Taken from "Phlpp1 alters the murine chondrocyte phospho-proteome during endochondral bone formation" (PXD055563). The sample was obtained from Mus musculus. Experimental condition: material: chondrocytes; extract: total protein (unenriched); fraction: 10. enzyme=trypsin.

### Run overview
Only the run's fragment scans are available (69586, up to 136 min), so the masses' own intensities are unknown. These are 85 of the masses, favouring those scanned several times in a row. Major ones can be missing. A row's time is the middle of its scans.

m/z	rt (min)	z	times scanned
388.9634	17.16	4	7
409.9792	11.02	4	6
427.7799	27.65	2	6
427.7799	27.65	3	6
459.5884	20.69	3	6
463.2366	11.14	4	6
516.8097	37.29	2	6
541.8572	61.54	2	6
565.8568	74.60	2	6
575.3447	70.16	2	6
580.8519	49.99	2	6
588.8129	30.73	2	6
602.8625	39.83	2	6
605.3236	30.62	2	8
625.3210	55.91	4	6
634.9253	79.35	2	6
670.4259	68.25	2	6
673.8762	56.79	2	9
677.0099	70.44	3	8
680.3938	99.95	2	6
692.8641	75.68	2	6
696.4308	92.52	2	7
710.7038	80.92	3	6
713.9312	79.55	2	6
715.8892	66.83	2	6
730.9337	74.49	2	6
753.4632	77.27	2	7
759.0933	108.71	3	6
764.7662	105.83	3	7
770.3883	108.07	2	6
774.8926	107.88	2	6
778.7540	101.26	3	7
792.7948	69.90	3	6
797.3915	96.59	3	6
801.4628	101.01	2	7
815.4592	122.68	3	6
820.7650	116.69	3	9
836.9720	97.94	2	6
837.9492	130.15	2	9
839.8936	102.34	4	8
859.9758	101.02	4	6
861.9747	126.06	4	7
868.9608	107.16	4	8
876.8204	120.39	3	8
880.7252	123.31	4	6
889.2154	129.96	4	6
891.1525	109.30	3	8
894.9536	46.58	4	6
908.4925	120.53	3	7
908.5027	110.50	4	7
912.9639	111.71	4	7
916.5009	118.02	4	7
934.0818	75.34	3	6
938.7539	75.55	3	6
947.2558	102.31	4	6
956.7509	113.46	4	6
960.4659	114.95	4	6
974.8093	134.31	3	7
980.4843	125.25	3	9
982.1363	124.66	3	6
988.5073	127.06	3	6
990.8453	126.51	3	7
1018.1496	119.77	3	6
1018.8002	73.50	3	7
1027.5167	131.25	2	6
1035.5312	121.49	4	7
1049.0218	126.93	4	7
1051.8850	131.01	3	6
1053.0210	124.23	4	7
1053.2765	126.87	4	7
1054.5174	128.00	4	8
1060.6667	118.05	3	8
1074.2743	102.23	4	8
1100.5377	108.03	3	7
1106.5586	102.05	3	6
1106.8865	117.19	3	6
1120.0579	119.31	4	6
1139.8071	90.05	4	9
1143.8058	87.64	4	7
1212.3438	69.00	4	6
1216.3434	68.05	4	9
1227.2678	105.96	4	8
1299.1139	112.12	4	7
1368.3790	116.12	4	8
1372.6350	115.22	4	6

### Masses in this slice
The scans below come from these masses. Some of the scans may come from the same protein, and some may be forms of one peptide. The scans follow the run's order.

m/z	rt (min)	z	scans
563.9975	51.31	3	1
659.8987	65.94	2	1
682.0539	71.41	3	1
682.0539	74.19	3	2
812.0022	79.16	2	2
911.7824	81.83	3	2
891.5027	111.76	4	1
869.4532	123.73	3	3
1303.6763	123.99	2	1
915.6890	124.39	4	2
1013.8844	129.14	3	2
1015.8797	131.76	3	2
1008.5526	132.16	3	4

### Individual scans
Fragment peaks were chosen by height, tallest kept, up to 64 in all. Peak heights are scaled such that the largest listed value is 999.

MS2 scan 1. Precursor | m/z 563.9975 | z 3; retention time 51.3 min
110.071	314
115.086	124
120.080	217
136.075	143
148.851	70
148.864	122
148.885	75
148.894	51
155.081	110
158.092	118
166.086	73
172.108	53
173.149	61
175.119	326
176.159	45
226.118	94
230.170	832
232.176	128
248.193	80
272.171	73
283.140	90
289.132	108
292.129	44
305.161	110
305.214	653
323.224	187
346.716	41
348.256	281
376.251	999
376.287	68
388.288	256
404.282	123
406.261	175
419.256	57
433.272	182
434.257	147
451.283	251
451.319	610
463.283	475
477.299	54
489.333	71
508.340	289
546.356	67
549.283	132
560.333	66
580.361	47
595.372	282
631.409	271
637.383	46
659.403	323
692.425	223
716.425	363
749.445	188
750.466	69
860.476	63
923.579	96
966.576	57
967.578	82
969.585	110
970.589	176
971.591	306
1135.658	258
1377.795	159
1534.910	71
Candidates:
#1 (tmtpro)-TGPVGPQGPSGK(tmtpro) | 99%
Source protein: Collagen alpha-1(XI) chain (Col11a1, Q61245)
Fragment ions: 451.319 -> y1+ | 508.340 -> y2+ | 595.372 -> y3+ | 692.425 -> y4+ | 346.716 -> y4++ | 749.445 -> y5+ | 406.261 -> b1+ | 463.283 -> b2+ | 560.333 -> b3+ | 659.403 -> b4+ | 716.425 -> b5+ | 860.476 -> y6-NH3+ | 631.409 -> a4+ | 283.140 -> int. GPQ | 305.214 -> tag ion

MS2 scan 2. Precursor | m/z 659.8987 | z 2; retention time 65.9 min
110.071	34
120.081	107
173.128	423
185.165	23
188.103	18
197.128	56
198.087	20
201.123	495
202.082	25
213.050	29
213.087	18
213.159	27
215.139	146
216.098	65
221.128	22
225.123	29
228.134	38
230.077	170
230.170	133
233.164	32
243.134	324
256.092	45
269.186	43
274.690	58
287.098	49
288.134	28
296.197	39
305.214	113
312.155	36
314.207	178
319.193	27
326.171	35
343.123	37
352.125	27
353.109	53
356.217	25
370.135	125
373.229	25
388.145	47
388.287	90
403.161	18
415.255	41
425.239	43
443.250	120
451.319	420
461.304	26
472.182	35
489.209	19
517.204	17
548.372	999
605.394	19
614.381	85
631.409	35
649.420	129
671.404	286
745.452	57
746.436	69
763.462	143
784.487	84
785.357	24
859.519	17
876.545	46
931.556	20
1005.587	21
Candidates:
#1 TVIEINTPK(tmtpro) | 99%
Source protein: Collagen alpha-1(XI) chain (Col11a1, Q61245)
Fragment ions: 451.319 -> y1+ | 548.372 -> y2+ | 649.420 -> y3+ | 763.462 -> y4+ | 876.545 -> y5+ | 1005.587 -> y6+ | 201.123 -> b2+ | 314.207 -> b3+ | 443.250 -> b4+ | 631.409 -> y3-H2O+ | 745.452 -> y4-H2O+ | 746.436 -> y4-NH3+ | 373.229 -> y4-H2O++ | 859.519 -> y5-NH3+ | 296.197 -> b3-H2O+ | 425.239 -> b4-H2O+ | 173.128 -> a2+ | 415.255 -> a4+ | 185.165 -> int. VI-CO | 188.103 -> int. NT-CO | 198.087 -> int. NT-H2O | 213.159 -> int. VI | 215.139 -> int. IE-CO | 216.098 -> int. NT | 225.123 -> int. IE-H2O | 228.134 -> int. IN | 243.134 -> int. IE | 356.217 -> int. IEI | 305.214 -> tag ion

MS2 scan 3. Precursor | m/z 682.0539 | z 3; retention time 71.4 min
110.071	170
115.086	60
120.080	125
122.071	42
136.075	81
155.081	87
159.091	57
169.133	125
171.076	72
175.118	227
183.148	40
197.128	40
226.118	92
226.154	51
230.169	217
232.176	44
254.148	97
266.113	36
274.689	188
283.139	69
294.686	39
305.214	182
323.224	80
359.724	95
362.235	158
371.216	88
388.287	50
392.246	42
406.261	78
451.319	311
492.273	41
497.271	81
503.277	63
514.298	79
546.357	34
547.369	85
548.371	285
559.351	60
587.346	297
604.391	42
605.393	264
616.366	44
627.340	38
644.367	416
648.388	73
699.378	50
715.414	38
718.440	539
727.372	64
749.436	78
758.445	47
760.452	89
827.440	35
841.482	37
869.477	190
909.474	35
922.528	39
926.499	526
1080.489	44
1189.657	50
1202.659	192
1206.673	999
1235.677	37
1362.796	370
Candidates:
#1 (tmtpro)-GPQGPQGPVGFP(ox)GPK(tmtpro) | 90%
Source protein: Collagen alpha-1(XI) chain (Col11a1, Q61245)
Fragment ions: 451.319 -> y1+ | 548.371 -> y2+ | 274.689 -> y2++ | 605.393 -> y3+ | 718.440 -> y4+ | 359.724 -> y4++ | 922.528 -> y6+ | 362.235 -> b1+ | 587.346 -> b3+ | 644.367 -> b4+ | 869.477 -> b6+ | 926.499 -> b7+ | 294.686 -> y3-NH3++ | 627.340 -> b4-NH3+ | 909.474 -> b7-NH3+ | 559.351 -> a3+ | 841.482 -> a6+ | 155.081 -> int. GP | 169.133 -> int. PV-CO | 171.076 -> int. P(ox)G | 197.128 -> int. PV | 226.118 -> int. PQ | 254.148 -> int. GPV | 283.139 -> int. PQG | 120.080 -> Imm-F | 305.214 -> tag ion

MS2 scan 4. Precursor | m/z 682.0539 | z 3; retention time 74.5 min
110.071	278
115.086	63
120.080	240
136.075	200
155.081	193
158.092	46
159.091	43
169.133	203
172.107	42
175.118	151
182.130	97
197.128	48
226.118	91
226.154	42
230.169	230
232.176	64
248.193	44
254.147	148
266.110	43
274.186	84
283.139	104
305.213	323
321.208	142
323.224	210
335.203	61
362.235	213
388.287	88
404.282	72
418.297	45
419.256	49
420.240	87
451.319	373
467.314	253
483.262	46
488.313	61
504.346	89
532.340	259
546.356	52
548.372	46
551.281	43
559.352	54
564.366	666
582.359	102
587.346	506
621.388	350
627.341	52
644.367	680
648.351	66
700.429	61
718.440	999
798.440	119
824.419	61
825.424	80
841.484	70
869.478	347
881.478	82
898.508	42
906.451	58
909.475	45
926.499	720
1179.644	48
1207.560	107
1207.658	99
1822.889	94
The same precursor as scan 3, but 3 min later. A modification may sit on another residue here, which would move the fragments between the two sites. Recurring here: scan 3's b1+, b3+, b4+, b6+, b7+, y1+ and y4+.
Candidates:
#1 (tmtpro)-GPQGPQGPVGFPGP(ox)K(tmtpro) | 75%
Source protein: Collagen alpha-1(XI) chain (Col11a1, Q61245), if the peptide is right
Fragment ions: 451.319 -> y1+ | 564.366 -> y2+ | 621.388 -> y3+ | 718.440 -> y4+ | 362.235 -> b1+ | 587.346 -> b3+ | 644.367 -> b4+ | 869.478 -> b6+ | 926.499 -> b7+ | 1179.644 -> b10+ | 546.356 -> y2-H2O+ | 700.429 -> y4-H2O+ | 627.341 -> b4-NH3+ | 909.475 -> b7-NH3+ | 559.352 -> a3+ | 841.484 -> a6+ | 898.508 -> a7+ | 155.081 -> int. GP | 169.133 -> int. PV-CO | 197.128 -> int. PV | 226.118 -> int. PQ | 254.147 -> int. GPV | 283.139 -> int. PQG | 120.080 -> Imm-F | 305.213 -> tag ion

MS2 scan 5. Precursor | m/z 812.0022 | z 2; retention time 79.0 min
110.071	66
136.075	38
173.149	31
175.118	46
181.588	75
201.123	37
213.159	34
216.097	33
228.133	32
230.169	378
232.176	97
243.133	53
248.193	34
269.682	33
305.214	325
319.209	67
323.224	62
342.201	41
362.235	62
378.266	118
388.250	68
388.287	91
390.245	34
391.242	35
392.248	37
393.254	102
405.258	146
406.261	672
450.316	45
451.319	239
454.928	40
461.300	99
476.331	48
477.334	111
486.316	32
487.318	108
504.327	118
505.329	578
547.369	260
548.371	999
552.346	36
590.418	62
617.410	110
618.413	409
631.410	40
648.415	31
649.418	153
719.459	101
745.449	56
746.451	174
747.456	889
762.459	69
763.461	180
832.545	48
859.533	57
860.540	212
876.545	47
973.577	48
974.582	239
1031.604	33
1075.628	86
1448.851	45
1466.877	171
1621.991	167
Relative to scan 2, this peptide measures about 304.21 Da heavier. The peaks in common include that scan's y1+, y2+, y3+, y4+ and y5+. Moved by the same mass: scan 2's b2+ to 505.329, b3+ to 618.413, b4+ to 747.456.
Candidates:
#1 (tmtpro)-TVIEINTPK(tmtpro) | 99%
Source protein: Collagen alpha-1(XI) chain (Col11a1, Q61245)
Fragment ions: 451.319 -> y1+ | 548.371 -> y2+ | 649.418 -> y3+ | 763.461 -> y4+ | 876.545 -> y5+ | 406.261 -> b1+ | 505.329 -> b2+ | 618.413 -> b3+ | 747.456 -> b4+ | 860.540 -> b5+ | 974.582 -> b6+ | 1075.628 -> b7+ | 631.410 -> y3-H2O+ | 745.449 -> y4-H2O+ | 487.318 -> b2-H2O+ | 378.266 -> a1+ | 477.334 -> a2+ | 590.418 -> a3+ | 719.459 -> a4+ | 832.545 -> a5+ | 213.159 -> int. VI | 216.097 -> int. NT | 228.133 -> int. IN | 243.133 -> int. IE | 342.201 -> int. VIE | 305.214 -> tag ion

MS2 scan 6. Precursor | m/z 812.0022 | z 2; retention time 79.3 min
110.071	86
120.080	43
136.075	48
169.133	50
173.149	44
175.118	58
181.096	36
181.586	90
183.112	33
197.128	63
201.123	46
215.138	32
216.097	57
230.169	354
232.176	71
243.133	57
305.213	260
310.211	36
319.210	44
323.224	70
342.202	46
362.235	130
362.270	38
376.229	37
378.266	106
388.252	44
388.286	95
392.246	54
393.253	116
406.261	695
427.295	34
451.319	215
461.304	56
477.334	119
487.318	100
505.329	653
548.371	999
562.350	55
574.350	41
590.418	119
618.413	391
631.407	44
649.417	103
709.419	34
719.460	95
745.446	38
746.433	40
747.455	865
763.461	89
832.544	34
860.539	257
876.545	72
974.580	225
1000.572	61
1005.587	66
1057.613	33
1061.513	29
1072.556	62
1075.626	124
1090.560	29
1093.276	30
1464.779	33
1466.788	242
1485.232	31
Same precursor as scan 5 and at about the same time. The peaks in common include that scan's b5+, b6+, b7+, y1+, y2+, y3+, y4+ and y5+.
Candidates:
#1 (tmtpro)-TVIEINTPK(tmtpro) | 99%
Source protein: Collagen alpha-1(XI) chain (Col11a1, Q61245)
Fragment ions: 451.319 -> y1+ | 548.371 -> y2+ | 649.417 -> y3+ | 763.461 -> y4+ | 876.545 -> y5+ | 1005.587 -> y6+ | 406.261 -> b1+ | 505.329 -> b2+ | 618.413 -> b3+ | 747.455 -> b4+ | 860.539 -> b5+ | 974.580 -> b6+ | 1075.626 -> b7+ | 631.407 -> y3-H2O+ | 745.446 -> y4-H2O+ | 746.433 -> y4-NH3+ | 487.318 -> b2-H2O+ | 1057.613 -> b7-H2O+ | 378.266 -> a1+ | 477.334 -> a2+ | 590.418 -> a3+ | 719.460 -> a4+ | 832.544 -> a5+ | 215.138 -> int. IE-CO | 216.097 -> int. NT | 243.133 -> int. IE | 342.202 -> int. VIE | 305.213 -> tag ion

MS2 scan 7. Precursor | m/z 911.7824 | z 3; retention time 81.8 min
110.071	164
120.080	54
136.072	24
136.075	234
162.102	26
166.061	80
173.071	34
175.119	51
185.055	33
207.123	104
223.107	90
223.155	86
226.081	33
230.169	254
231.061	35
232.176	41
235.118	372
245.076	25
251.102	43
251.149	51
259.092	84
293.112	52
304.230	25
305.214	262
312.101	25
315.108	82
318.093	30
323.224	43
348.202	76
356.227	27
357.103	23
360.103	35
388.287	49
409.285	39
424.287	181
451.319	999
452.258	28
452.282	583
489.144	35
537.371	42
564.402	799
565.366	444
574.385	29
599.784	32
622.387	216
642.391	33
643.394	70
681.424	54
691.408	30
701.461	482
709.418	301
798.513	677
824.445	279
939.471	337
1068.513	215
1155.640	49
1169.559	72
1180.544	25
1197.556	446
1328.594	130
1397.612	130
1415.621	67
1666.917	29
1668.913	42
Candidates:
#1 (tmtpro)-FLGSN(deam)DEEMSYENNPHIK(tmtpro) | 99%
Source protein: Collagen alpha-1(XI) chain (Col11a1, Q61245)
Fragment ions: 451.319 -> y1+ | 564.402 -> y2+ | 701.461 -> y3+ | 798.513 -> y4+ | 1155.640 -> y7+ | 452.282 -> b1+ | 565.366 -> b2+ | 622.387 -> b3+ | 709.418 -> b4+ | 824.445 -> b5+ | 939.471 -> b6+ | 1068.513 -> b7+ | 1197.556 -> b8+ | 1328.594 -> b9+ | 1415.621 -> b10+ | 691.408 -> b4-H2O+ | 1397.612 -> b10-H2O+ | 424.287 -> a1+ | 537.371 -> a2+ | 681.424 -> a4+ | 1169.559 -> a8+ | 207.123 -> int. PH-CO | 223.107 -> int. SY-CO | 223.155 -> int. HI-CO | 231.061 -> int. N(deam)D | 235.118 -> int. PH | 245.076 -> int. DE | 251.102 -> int. SY | 251.149 -> int. HI | 259.092 -> int. EE | 293.112 -> int. YE | 318.093 -> int. SN(deam)D | 348.202 -> int. PHI | 360.103 -> int. N(deam)DE | 489.144 -> int. N(deam)DEE | 110.071 -> Imm-H | 120.080 -> Imm-F | 136.075 -> Imm-Y | 305.214 -> tag ion

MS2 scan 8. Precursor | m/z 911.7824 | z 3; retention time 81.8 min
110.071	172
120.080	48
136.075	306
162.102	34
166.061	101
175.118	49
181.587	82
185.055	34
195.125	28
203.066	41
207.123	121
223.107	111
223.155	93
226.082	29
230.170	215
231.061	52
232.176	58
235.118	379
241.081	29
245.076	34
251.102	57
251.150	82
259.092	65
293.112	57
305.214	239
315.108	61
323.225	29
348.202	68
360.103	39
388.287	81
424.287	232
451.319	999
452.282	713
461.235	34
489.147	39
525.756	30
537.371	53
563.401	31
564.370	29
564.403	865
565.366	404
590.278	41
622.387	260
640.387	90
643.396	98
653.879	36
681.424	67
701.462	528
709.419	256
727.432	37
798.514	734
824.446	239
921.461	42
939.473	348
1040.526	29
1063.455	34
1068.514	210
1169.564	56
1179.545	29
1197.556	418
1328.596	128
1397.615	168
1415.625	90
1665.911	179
Same precursor as scan 7 and at about the same time. Shared peaks include that scan's b7+, b8+, b9+, b10+, y1+, y2+, y3+ and y4+.
Candidates:
#1 (tmtpro)-FLGSN(deam)DEEMSYENNPHIK(tmtpro) | 99%
Source protein: Collagen alpha-1(XI) chain (Col11a1, Q61245)
Fragment ions: 451.319 -> y1+ | 564.403 -> y2+ | 701.462 -> y3+ | 798.514 -> y4+ | 452.282 -> b1+ | 565.366 -> b2+ | 622.387 -> b3+ | 709.419 -> b4+ | 824.446 -> b5+ | 939.473 -> b6+ | 1068.514 -> b7+ | 1197.556 -> b8+ | 1328.596 -> b9+ | 1415.625 -> b10+ | 921.461 -> b6-H2O+ | 1179.545 -> b8-H2O+ | 1397.615 -> b10-H2O+ | 424.287 -> a1+ | 537.371 -> a2+ | 681.424 -> a4+ | 1040.526 -> a7+ | 1169.564 -> a8+ | 185.055 -> int. SN(deam)-H2O | 203.066 -> int. SN(deam) | 207.123 -> int. PH-CO | 223.107 -> int. SY-CO | 223.155 -> int. HI-CO | 231.061 -> int. N(deam)D | 235.118 -> int. PH | 241.081 -> int. EE-H2O | 245.076 -> int. DE | 251.102 -> int. SY | 251.150 -> int. HI | 259.092 -> int. EE | 293.112 -> int. YE | 348.202 -> int. PHI | 360.103 -> int. N(deam)DE | 489.147 -> int. N(deam)DEE | 110.071 -> Imm-H | 120.080 -> Imm-F | 136.075 -> Imm-Y | 305.214 -> tag ion

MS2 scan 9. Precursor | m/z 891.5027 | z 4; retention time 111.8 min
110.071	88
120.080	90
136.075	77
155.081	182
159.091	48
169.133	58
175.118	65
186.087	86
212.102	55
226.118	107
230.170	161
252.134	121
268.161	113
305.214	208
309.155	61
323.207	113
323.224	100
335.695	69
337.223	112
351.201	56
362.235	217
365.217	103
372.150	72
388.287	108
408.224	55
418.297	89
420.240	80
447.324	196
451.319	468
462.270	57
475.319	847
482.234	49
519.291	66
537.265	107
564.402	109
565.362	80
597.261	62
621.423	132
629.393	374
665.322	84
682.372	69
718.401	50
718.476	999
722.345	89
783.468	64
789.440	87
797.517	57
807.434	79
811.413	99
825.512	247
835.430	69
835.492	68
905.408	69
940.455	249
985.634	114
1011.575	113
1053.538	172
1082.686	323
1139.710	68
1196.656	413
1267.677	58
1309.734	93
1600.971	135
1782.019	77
Candidates:
#1 (tmtpro)-GIPGPVGEQGLPGAAGQDGPPGPLGPPGLPGLK(tmtpro) | 90%
Source protein: Collagen alpha-1(XI) chain (Col11a1, Q61245)
Fragment ions: 451.319 -> y1+ | 564.402 -> y2+ | 621.423 -> y3+ | 718.476 -> y4+ | 985.634 -> y7+ | 1082.686 -> y8+ | 1139.710 -> y9+ | 1600.971 -> y14+ | 362.235 -> b1+ | 475.319 -> b2+ | 629.393 -> b4+ | 825.512 -> b6+ | 1011.575 -> b8+ | 1196.656 -> b10+ | 1309.734 -> b11+ | 447.324 -> a2+ | 797.517 -> a6+ | 155.081 -> int. PG | 186.087 -> int. QG | 226.118 -> int. PGA | 252.134 -> int. PGP | 309.155 -> int. GPPG | 351.201 -> int. PGPV | 365.217 -> int. IPGP | 372.150 -> int. GEQG | 408.224 -> int. PGPVG | 462.270 -> int. PPGPL | 482.234 -> int. PGAAGQ | 519.291 -> int. PPGPLG | 537.265 -> int. PGPVGE | 305.214 -> tag ion

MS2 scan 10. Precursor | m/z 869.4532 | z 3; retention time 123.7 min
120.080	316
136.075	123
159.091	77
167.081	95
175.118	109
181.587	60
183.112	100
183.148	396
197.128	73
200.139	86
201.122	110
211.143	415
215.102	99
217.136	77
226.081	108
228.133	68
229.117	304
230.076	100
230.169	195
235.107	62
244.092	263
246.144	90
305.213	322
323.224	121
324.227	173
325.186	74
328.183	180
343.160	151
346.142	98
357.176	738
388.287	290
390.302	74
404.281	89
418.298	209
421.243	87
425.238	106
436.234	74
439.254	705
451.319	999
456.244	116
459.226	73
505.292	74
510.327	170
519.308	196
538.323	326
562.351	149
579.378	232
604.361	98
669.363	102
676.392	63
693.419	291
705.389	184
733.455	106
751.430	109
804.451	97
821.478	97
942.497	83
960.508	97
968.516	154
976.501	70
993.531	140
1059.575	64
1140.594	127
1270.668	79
Candidates:
#1 IDQVPIIDVMINDFGDQNQK(tmtpro) | 90%
Source protein: Collagen alpha-1(XI) chain (Col11a1, Q61245)
Fragment ions: 451.319 -> y1+ | 579.378 -> y2+ | 693.419 -> y3+ | 821.478 -> y4+ | 993.531 -> y6+ | 1140.594 -> y7+ | 229.117 -> b2+ | 357.176 -> b3+ | 456.244 -> b4+ | 562.351 -> y2-NH3+ | 676.392 -> y3-NH3+ | 804.451 -> y4-NH3+ | 976.501 -> y6-NH3+ | 201.122 -> a2+ | 324.227 -> int. PII | 325.186 -> int. QVP | 343.160 -> int. DQV | 346.142 -> int. DVM | 439.254 -> int. PIID | 459.226 -> int. IDVM | 538.323 -> int. PIIDV | 669.363 -> int. PIIDVM | 120.080 -> Imm-F | 305.213 -> tag ion

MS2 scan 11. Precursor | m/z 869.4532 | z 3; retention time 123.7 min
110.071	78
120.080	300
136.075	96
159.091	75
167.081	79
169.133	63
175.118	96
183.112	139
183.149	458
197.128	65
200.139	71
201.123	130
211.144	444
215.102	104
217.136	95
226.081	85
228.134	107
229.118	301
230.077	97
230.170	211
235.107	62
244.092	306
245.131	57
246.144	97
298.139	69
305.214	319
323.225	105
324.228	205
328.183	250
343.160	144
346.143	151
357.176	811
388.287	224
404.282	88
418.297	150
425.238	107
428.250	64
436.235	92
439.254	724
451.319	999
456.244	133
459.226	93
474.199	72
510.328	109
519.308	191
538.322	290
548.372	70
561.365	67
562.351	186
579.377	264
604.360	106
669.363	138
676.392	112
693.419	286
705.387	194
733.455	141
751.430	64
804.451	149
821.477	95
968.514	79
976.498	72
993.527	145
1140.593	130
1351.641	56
The same precursor as scan 10 and at about the same time. The peaks in common include that scan's b3+, b4+, y1+, y2+, y3+, y4+, y6+ and y7+.
Candidates:
#1 IDQVPIIDVMINDFGDQNQK(tmtpro) | 90%
Source protein: Collagen alpha-1(XI) chain (Col11a1, Q61245)
Fragment ions: 451.319 -> y1+ | 579.377 -> y2+ | 693.419 -> y3+ | 821.477 -> y4+ | 993.527 -> y6+ | 1140.593 -> y7+ | 229.118 -> b2+ | 357.176 -> b3+ | 456.244 -> b4+ | 561.365 -> y2-H2O+ | 562.351 -> y2-NH3+ | 676.392 -> y3-NH3+ | 804.451 -> y4-NH3+ | 976.498 -> y6-NH3+ | 1351.641 -> y9-H2O+ | 201.123 -> a2+ | 428.250 -> a4+ | 324.228 -> int. PII | 328.183 -> int. IDV | 343.160 -> int. DQV | 346.143 -> int. DVM | 439.254 -> int. PIID | 459.226 -> int. IDVM | 474.199 -> int. MIND | 538.322 -> int. PIIDV | 669.363 -> int. PIIDVM | 120.080 -> Imm-F | 305.214 -> tag ion

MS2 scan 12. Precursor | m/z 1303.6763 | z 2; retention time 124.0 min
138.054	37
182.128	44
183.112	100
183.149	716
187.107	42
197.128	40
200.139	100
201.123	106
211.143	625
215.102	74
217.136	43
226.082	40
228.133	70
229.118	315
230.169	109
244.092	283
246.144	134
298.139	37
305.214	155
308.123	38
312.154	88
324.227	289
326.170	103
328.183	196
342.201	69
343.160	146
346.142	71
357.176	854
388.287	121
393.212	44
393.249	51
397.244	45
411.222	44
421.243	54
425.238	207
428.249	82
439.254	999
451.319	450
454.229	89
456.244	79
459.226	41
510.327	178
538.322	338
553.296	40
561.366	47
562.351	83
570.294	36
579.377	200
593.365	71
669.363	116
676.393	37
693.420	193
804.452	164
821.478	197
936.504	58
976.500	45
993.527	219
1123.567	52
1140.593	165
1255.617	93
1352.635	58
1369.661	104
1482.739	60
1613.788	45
The same neutral mass as scan 10, in a different charge state and at about the same time. Shared peaks include scan 10's b3+, b4+, y1+, y2+, y3+, y4+, y6+ and y7+.
Candidates:
#1 IDQVPIIDVMINDFGDQNQK(tmtpro) | 99%
Source protein: Collagen alpha-1(XI) chain (Col11a1, Q61245)
Fragment ions: 451.319 -> y1+ | 579.377 -> y2+ | 693.420 -> y3+ | 821.478 -> y4+ | 936.504 -> y5+ | 993.527 -> y6+ | 1140.593 -> y7+ | 1255.617 -> y8+ | 1369.661 -> y9+ | 1482.739 -> y10+ | 1613.788 -> y11+ | 229.118 -> b2+ | 357.176 -> b3+ | 456.244 -> b4+ | 553.296 -> b5+ | 561.366 -> y2-H2O+ | 562.351 -> y2-NH3+ | 676.393 -> y3-NH3+ | 804.452 -> y4-NH3+ | 976.500 -> y6-NH3+ | 1123.567 -> y7-NH3+ | 1352.635 -> y9-NH3+ | 201.123 -> a2+ | 428.249 -> a4+ | 324.227 -> int. PII | 342.201 -> int. IID | 343.160 -> int. DQV | 346.142 -> int. DVM | 439.254 -> int. PIID | 459.226 -> int. IDVM | 538.322 -> int. PIIDV | 669.363 -> int. PIIDVM | 305.214 -> tag ion

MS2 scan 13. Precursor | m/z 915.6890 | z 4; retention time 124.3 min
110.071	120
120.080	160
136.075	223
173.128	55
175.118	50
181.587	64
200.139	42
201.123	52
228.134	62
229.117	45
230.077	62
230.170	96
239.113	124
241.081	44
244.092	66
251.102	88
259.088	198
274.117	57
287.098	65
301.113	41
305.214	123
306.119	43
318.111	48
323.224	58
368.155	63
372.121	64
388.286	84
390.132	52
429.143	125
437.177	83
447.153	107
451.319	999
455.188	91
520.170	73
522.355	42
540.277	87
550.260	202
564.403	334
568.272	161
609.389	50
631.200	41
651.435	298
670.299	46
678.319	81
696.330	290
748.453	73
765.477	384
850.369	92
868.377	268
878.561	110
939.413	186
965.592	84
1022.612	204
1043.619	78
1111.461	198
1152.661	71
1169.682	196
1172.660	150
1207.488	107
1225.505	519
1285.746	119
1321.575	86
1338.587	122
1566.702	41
Candidates:
#1 HTESIQGDAGDNILDYSDGMEEIFGSLNSLK(tmtpro) | 99%
Source protein: Collagen alpha-1(XI) chain (Col11a1, Q61245)
Fragment ions: 451.319 -> y1+ | 564.403 -> y2+ | 651.435 -> y3+ | 765.477 -> y4+ | 878.561 -> y5+ | 965.592 -> y6+ | 1022.612 -> y7+ | 1169.682 -> y8+ | 239.113 -> b2+ | 368.155 -> b3+ | 455.188 -> b4+ | 568.272 -> b5+ | 696.330 -> b6+ | 868.377 -> b8+ | 939.413 -> b9+ | 1111.461 -> b11+ | 1225.505 -> b12+ | 1338.587 -> b13+ | 1566.702 -> b15+ | 748.453 -> y4-NH3+ | 1152.661 -> y8-NH3+ | 437.177 -> b4-H2O+ | 550.260 -> b5-H2O+ | 678.319 -> b6-H2O+ | 850.369 -> b8-H2O+ | 1207.488 -> b12-H2O+ | 540.277 -> a5+ | 173.128 -> int. SI-CO | 200.139 -> int. NI-CO | 201.123 -> int. SI | 228.134 -> int. NI | 229.117 -> int. LD | 230.077 -> int. DN | 244.092 -> int. GDA | 251.102 -> int. YS | 287.098 -> int. GDN | 301.113 -> int. QGD | 318.111 -> int. GME | 372.121 -> int. MEE-H2O | 390.132 -> int. MEE | 447.153 -> int. GMEE | 110.071 -> Imm-H | 120.080 -> Imm-F | 136.075 -> Imm-Y | 305.214 -> tag ion

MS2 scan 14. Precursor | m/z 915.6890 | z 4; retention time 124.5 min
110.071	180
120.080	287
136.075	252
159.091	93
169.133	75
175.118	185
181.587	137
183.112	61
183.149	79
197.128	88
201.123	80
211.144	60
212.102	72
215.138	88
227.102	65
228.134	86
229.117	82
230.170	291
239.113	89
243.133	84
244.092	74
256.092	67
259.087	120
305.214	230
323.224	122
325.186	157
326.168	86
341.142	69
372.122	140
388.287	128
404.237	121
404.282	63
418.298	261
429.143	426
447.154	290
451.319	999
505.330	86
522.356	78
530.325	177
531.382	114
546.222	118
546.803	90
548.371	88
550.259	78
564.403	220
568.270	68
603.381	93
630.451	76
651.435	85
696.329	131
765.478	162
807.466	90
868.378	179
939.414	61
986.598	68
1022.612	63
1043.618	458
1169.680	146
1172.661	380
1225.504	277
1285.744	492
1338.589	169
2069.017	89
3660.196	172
Same precursor as scan 13 and at about the same time. Recurring here: scan 13's b12+, b13+, y1+, y2+, y3+, y4+, y7+ and y8+.
Candidates:
#1 HTESIQGDAGDNILDYSDGMEEIFGSLNSLK(tmtpro) | 90%
Source protein: Collagen alpha-1(XI) chain (Col11a1, Q61245)
Fragment ions: 451.319 -> y1+ | 564.403 -> y2+ | 651.435 -> y3+ | 765.478 -> y4+ | 1022.612 -> y7+ | 1169.680 -> y8+ | 239.113 -> b2+ | 568.270 -> b5+ | 696.329 -> b6+ | 868.378 -> b8+ | 939.414 -> b9+ | 1225.504 -> b12+ | 1338.589 -> b13+ | 550.259 -> b5-H2O+ | 244.092 -> int. GDA | 447.154 -> int. GMEE | 110.071 -> Imm-H | 120.080 -> Imm-F | 136.075 -> Imm-Y | 305.214 -> tag ion

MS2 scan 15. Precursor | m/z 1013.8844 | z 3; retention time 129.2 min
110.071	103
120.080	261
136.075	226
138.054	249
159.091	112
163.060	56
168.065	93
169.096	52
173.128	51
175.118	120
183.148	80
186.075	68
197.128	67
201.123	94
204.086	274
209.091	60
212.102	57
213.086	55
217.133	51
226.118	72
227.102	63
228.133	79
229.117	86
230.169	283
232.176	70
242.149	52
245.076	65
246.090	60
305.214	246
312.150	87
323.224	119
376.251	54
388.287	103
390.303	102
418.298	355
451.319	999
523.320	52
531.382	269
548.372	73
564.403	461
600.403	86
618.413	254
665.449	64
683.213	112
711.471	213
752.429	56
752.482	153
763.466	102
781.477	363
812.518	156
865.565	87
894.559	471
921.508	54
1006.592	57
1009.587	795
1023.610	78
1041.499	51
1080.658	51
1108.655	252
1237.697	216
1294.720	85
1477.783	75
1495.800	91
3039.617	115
Candidates:
#1 (tmtpro)-LLSYLDVEGNSINMVQM(ox)TFLK(tmtpro) | 50%
#2 (tmtpro)-LLSYLDVEGNSINM(ox)VQMTFLK(tmtpro) | 50%
Source protein: Collagen alpha-1(XI) chain (Col11a1, Q61245)
Fragment ions, taking the likeliest candidate: 451.319 -> y1+ | 564.403 -> y2+ | 711.471 -> y3+ | 812.518 -> y4+ | 418.298 -> b1+ | 531.382 -> b2+ | 618.413 -> b3+ | 781.477 -> b4+ | 894.559 -> b5+ | 1009.587 -> b6+ | 1108.655 -> b7+ | 1237.697 -> b8+ | 1294.720 -> b9+ | 1495.800 -> b11+ | 1023.610 -> y6-CH4SO+ | 600.403 -> b3-H2O+ | 763.466 -> b4-H2O+ | 1477.783 -> b11-H2O+ | 390.303 -> a1+ | 1080.658 -> a7+ | 3039.617 -> precursor+ | 173.128 -> int. LS-CO | 201.123 -> int. LS | 228.133 -> int. IN | 229.117 -> int. LD | 246.090 -> int. NM | 120.080 -> Imm-F | 136.075 -> Imm-Y | 305.214 -> tag ion

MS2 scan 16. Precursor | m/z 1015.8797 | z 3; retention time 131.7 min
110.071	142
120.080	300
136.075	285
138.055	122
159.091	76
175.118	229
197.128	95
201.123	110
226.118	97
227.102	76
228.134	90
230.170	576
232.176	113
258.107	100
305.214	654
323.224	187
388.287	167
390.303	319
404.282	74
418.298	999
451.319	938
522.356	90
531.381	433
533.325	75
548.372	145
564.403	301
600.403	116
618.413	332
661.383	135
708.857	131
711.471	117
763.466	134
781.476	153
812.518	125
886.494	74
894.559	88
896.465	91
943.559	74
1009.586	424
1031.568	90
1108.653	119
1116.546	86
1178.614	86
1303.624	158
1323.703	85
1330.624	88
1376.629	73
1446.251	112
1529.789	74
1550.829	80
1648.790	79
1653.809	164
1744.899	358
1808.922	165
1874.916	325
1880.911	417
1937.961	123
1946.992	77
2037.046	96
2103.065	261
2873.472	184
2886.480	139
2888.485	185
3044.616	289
Candidates: no reliable match

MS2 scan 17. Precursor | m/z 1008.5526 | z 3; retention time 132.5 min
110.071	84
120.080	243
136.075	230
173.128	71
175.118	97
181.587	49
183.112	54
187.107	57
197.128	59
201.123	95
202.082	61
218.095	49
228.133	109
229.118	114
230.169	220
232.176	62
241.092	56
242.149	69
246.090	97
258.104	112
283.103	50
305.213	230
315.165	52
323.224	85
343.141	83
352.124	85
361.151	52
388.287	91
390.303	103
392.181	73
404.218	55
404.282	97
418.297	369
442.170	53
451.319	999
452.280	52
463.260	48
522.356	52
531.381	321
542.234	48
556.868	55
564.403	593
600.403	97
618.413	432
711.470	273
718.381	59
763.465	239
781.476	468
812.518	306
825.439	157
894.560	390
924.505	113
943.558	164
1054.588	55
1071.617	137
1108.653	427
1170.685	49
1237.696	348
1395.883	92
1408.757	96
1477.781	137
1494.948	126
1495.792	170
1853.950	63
Candidates:
#1 (tmtpro)-LLSYLDVEGNSINMVQMTFLK(tmtpro) | 99%
Source protein: Collagen alpha-1(XI) chain (Col11a1, Q61245)
Fragment ions: 451.319 -> y1+ | 564.403 -> y2+ | 711.470 -> y3+ | 812.518 -> y4+ | 943.558 -> y5+ | 1071.617 -> y6+ | 1170.685 -> y7+ | 418.297 -> b1+ | 531.381 -> b2+ | 618.413 -> b3+ | 781.476 -> b4+ | 894.560 -> b5+ | 1108.653 -> b7+ | 1237.696 -> b8+ | 1408.757 -> b10+ | 1495.792 -> b11+ | 1853.950 -> b14+ | 1054.588 -> y6-NH3+ | 600.403 -> b3-H2O+ | 763.465 -> b4-H2O+ | 1477.781 -> b11-H2O+ | 390.303 -> a1+ | 173.128 -> int. LS-CO | 183.112 -> int. LS-H2O | 201.123 -> int. LS | 202.082 -> int. NS | 218.095 -> int. NM-CO | 228.133 -> int. IN | 229.118 -> int. LD | 246.090 -> int. NM | 315.165 -> int. NSI | 343.141 -> int. QMT-H2O | 361.151 -> int. QMT | 392.181 -> int. YLD | 120.080 -> Imm-F | 136.075 -> Imm-Y | 305.213 -> tag ion

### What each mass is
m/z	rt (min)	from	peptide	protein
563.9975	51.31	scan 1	(tmtpro)-TGPVGPQGPSGK(tmtpro)	Col11a1
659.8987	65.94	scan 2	TVIEINTPK(tmtpro)	Col11a1
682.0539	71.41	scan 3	(tmtpro)-GPQGPQGPVGFP(ox)GPK(tmtpro)	Col11a1
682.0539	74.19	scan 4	(tmtpro)-GPQGPQGPVGFPGP(ox)K(tmtpro) (uncertain)	Col11a1, if the peptide is right
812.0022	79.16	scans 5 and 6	(tmtpro)-TVIEINTPK(tmtpro)	Col11a1
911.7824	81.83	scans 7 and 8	(tmtpro)-FLGSN(deam)DEEMSYENNPHIK(tmtpro)	Col11a1
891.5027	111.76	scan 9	(tmtpro)-GIPGPVGEQGLPGAAGQDGPPGPLGPPGLPGLK(tmtpro)	Col11a1
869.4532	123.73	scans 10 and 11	IDQVPIIDVMINDFGDQNQK(tmtpro)	Col11a1
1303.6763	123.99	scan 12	IDQVPIIDVMINDFGDQNQK(tmtpro)	Col11a1
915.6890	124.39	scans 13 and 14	HTESIQGDAGDNILDYSDGMEEIFGSLNSLK(tmtpro)	Col11a1
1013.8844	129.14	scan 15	(tmtpro)-LLSYLDVEGNSINMVQM(ox)TFLK(tmtpro) (site uncertain)	Col11a1
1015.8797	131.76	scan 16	unassigned	-
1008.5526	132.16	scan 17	(tmtpro)-LLSYLDVEGNSINMVQMTFLK(tmtpro)	Col11a1

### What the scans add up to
- Scans 1, 2, 3, 5, 6, 7, 8, 9, 10, 11, 12, 13, 14, 15 and 17: 8 peptides of Collagen alpha-1(XI) chain (Col11a1, Q61245). These scans cover residues 917-931, 1390-1401, 1409-1441, 1555-1585, 1678-1698, 1732-1749 and 1764-1792 of its 1804 residues. Scan 4 may belong here too.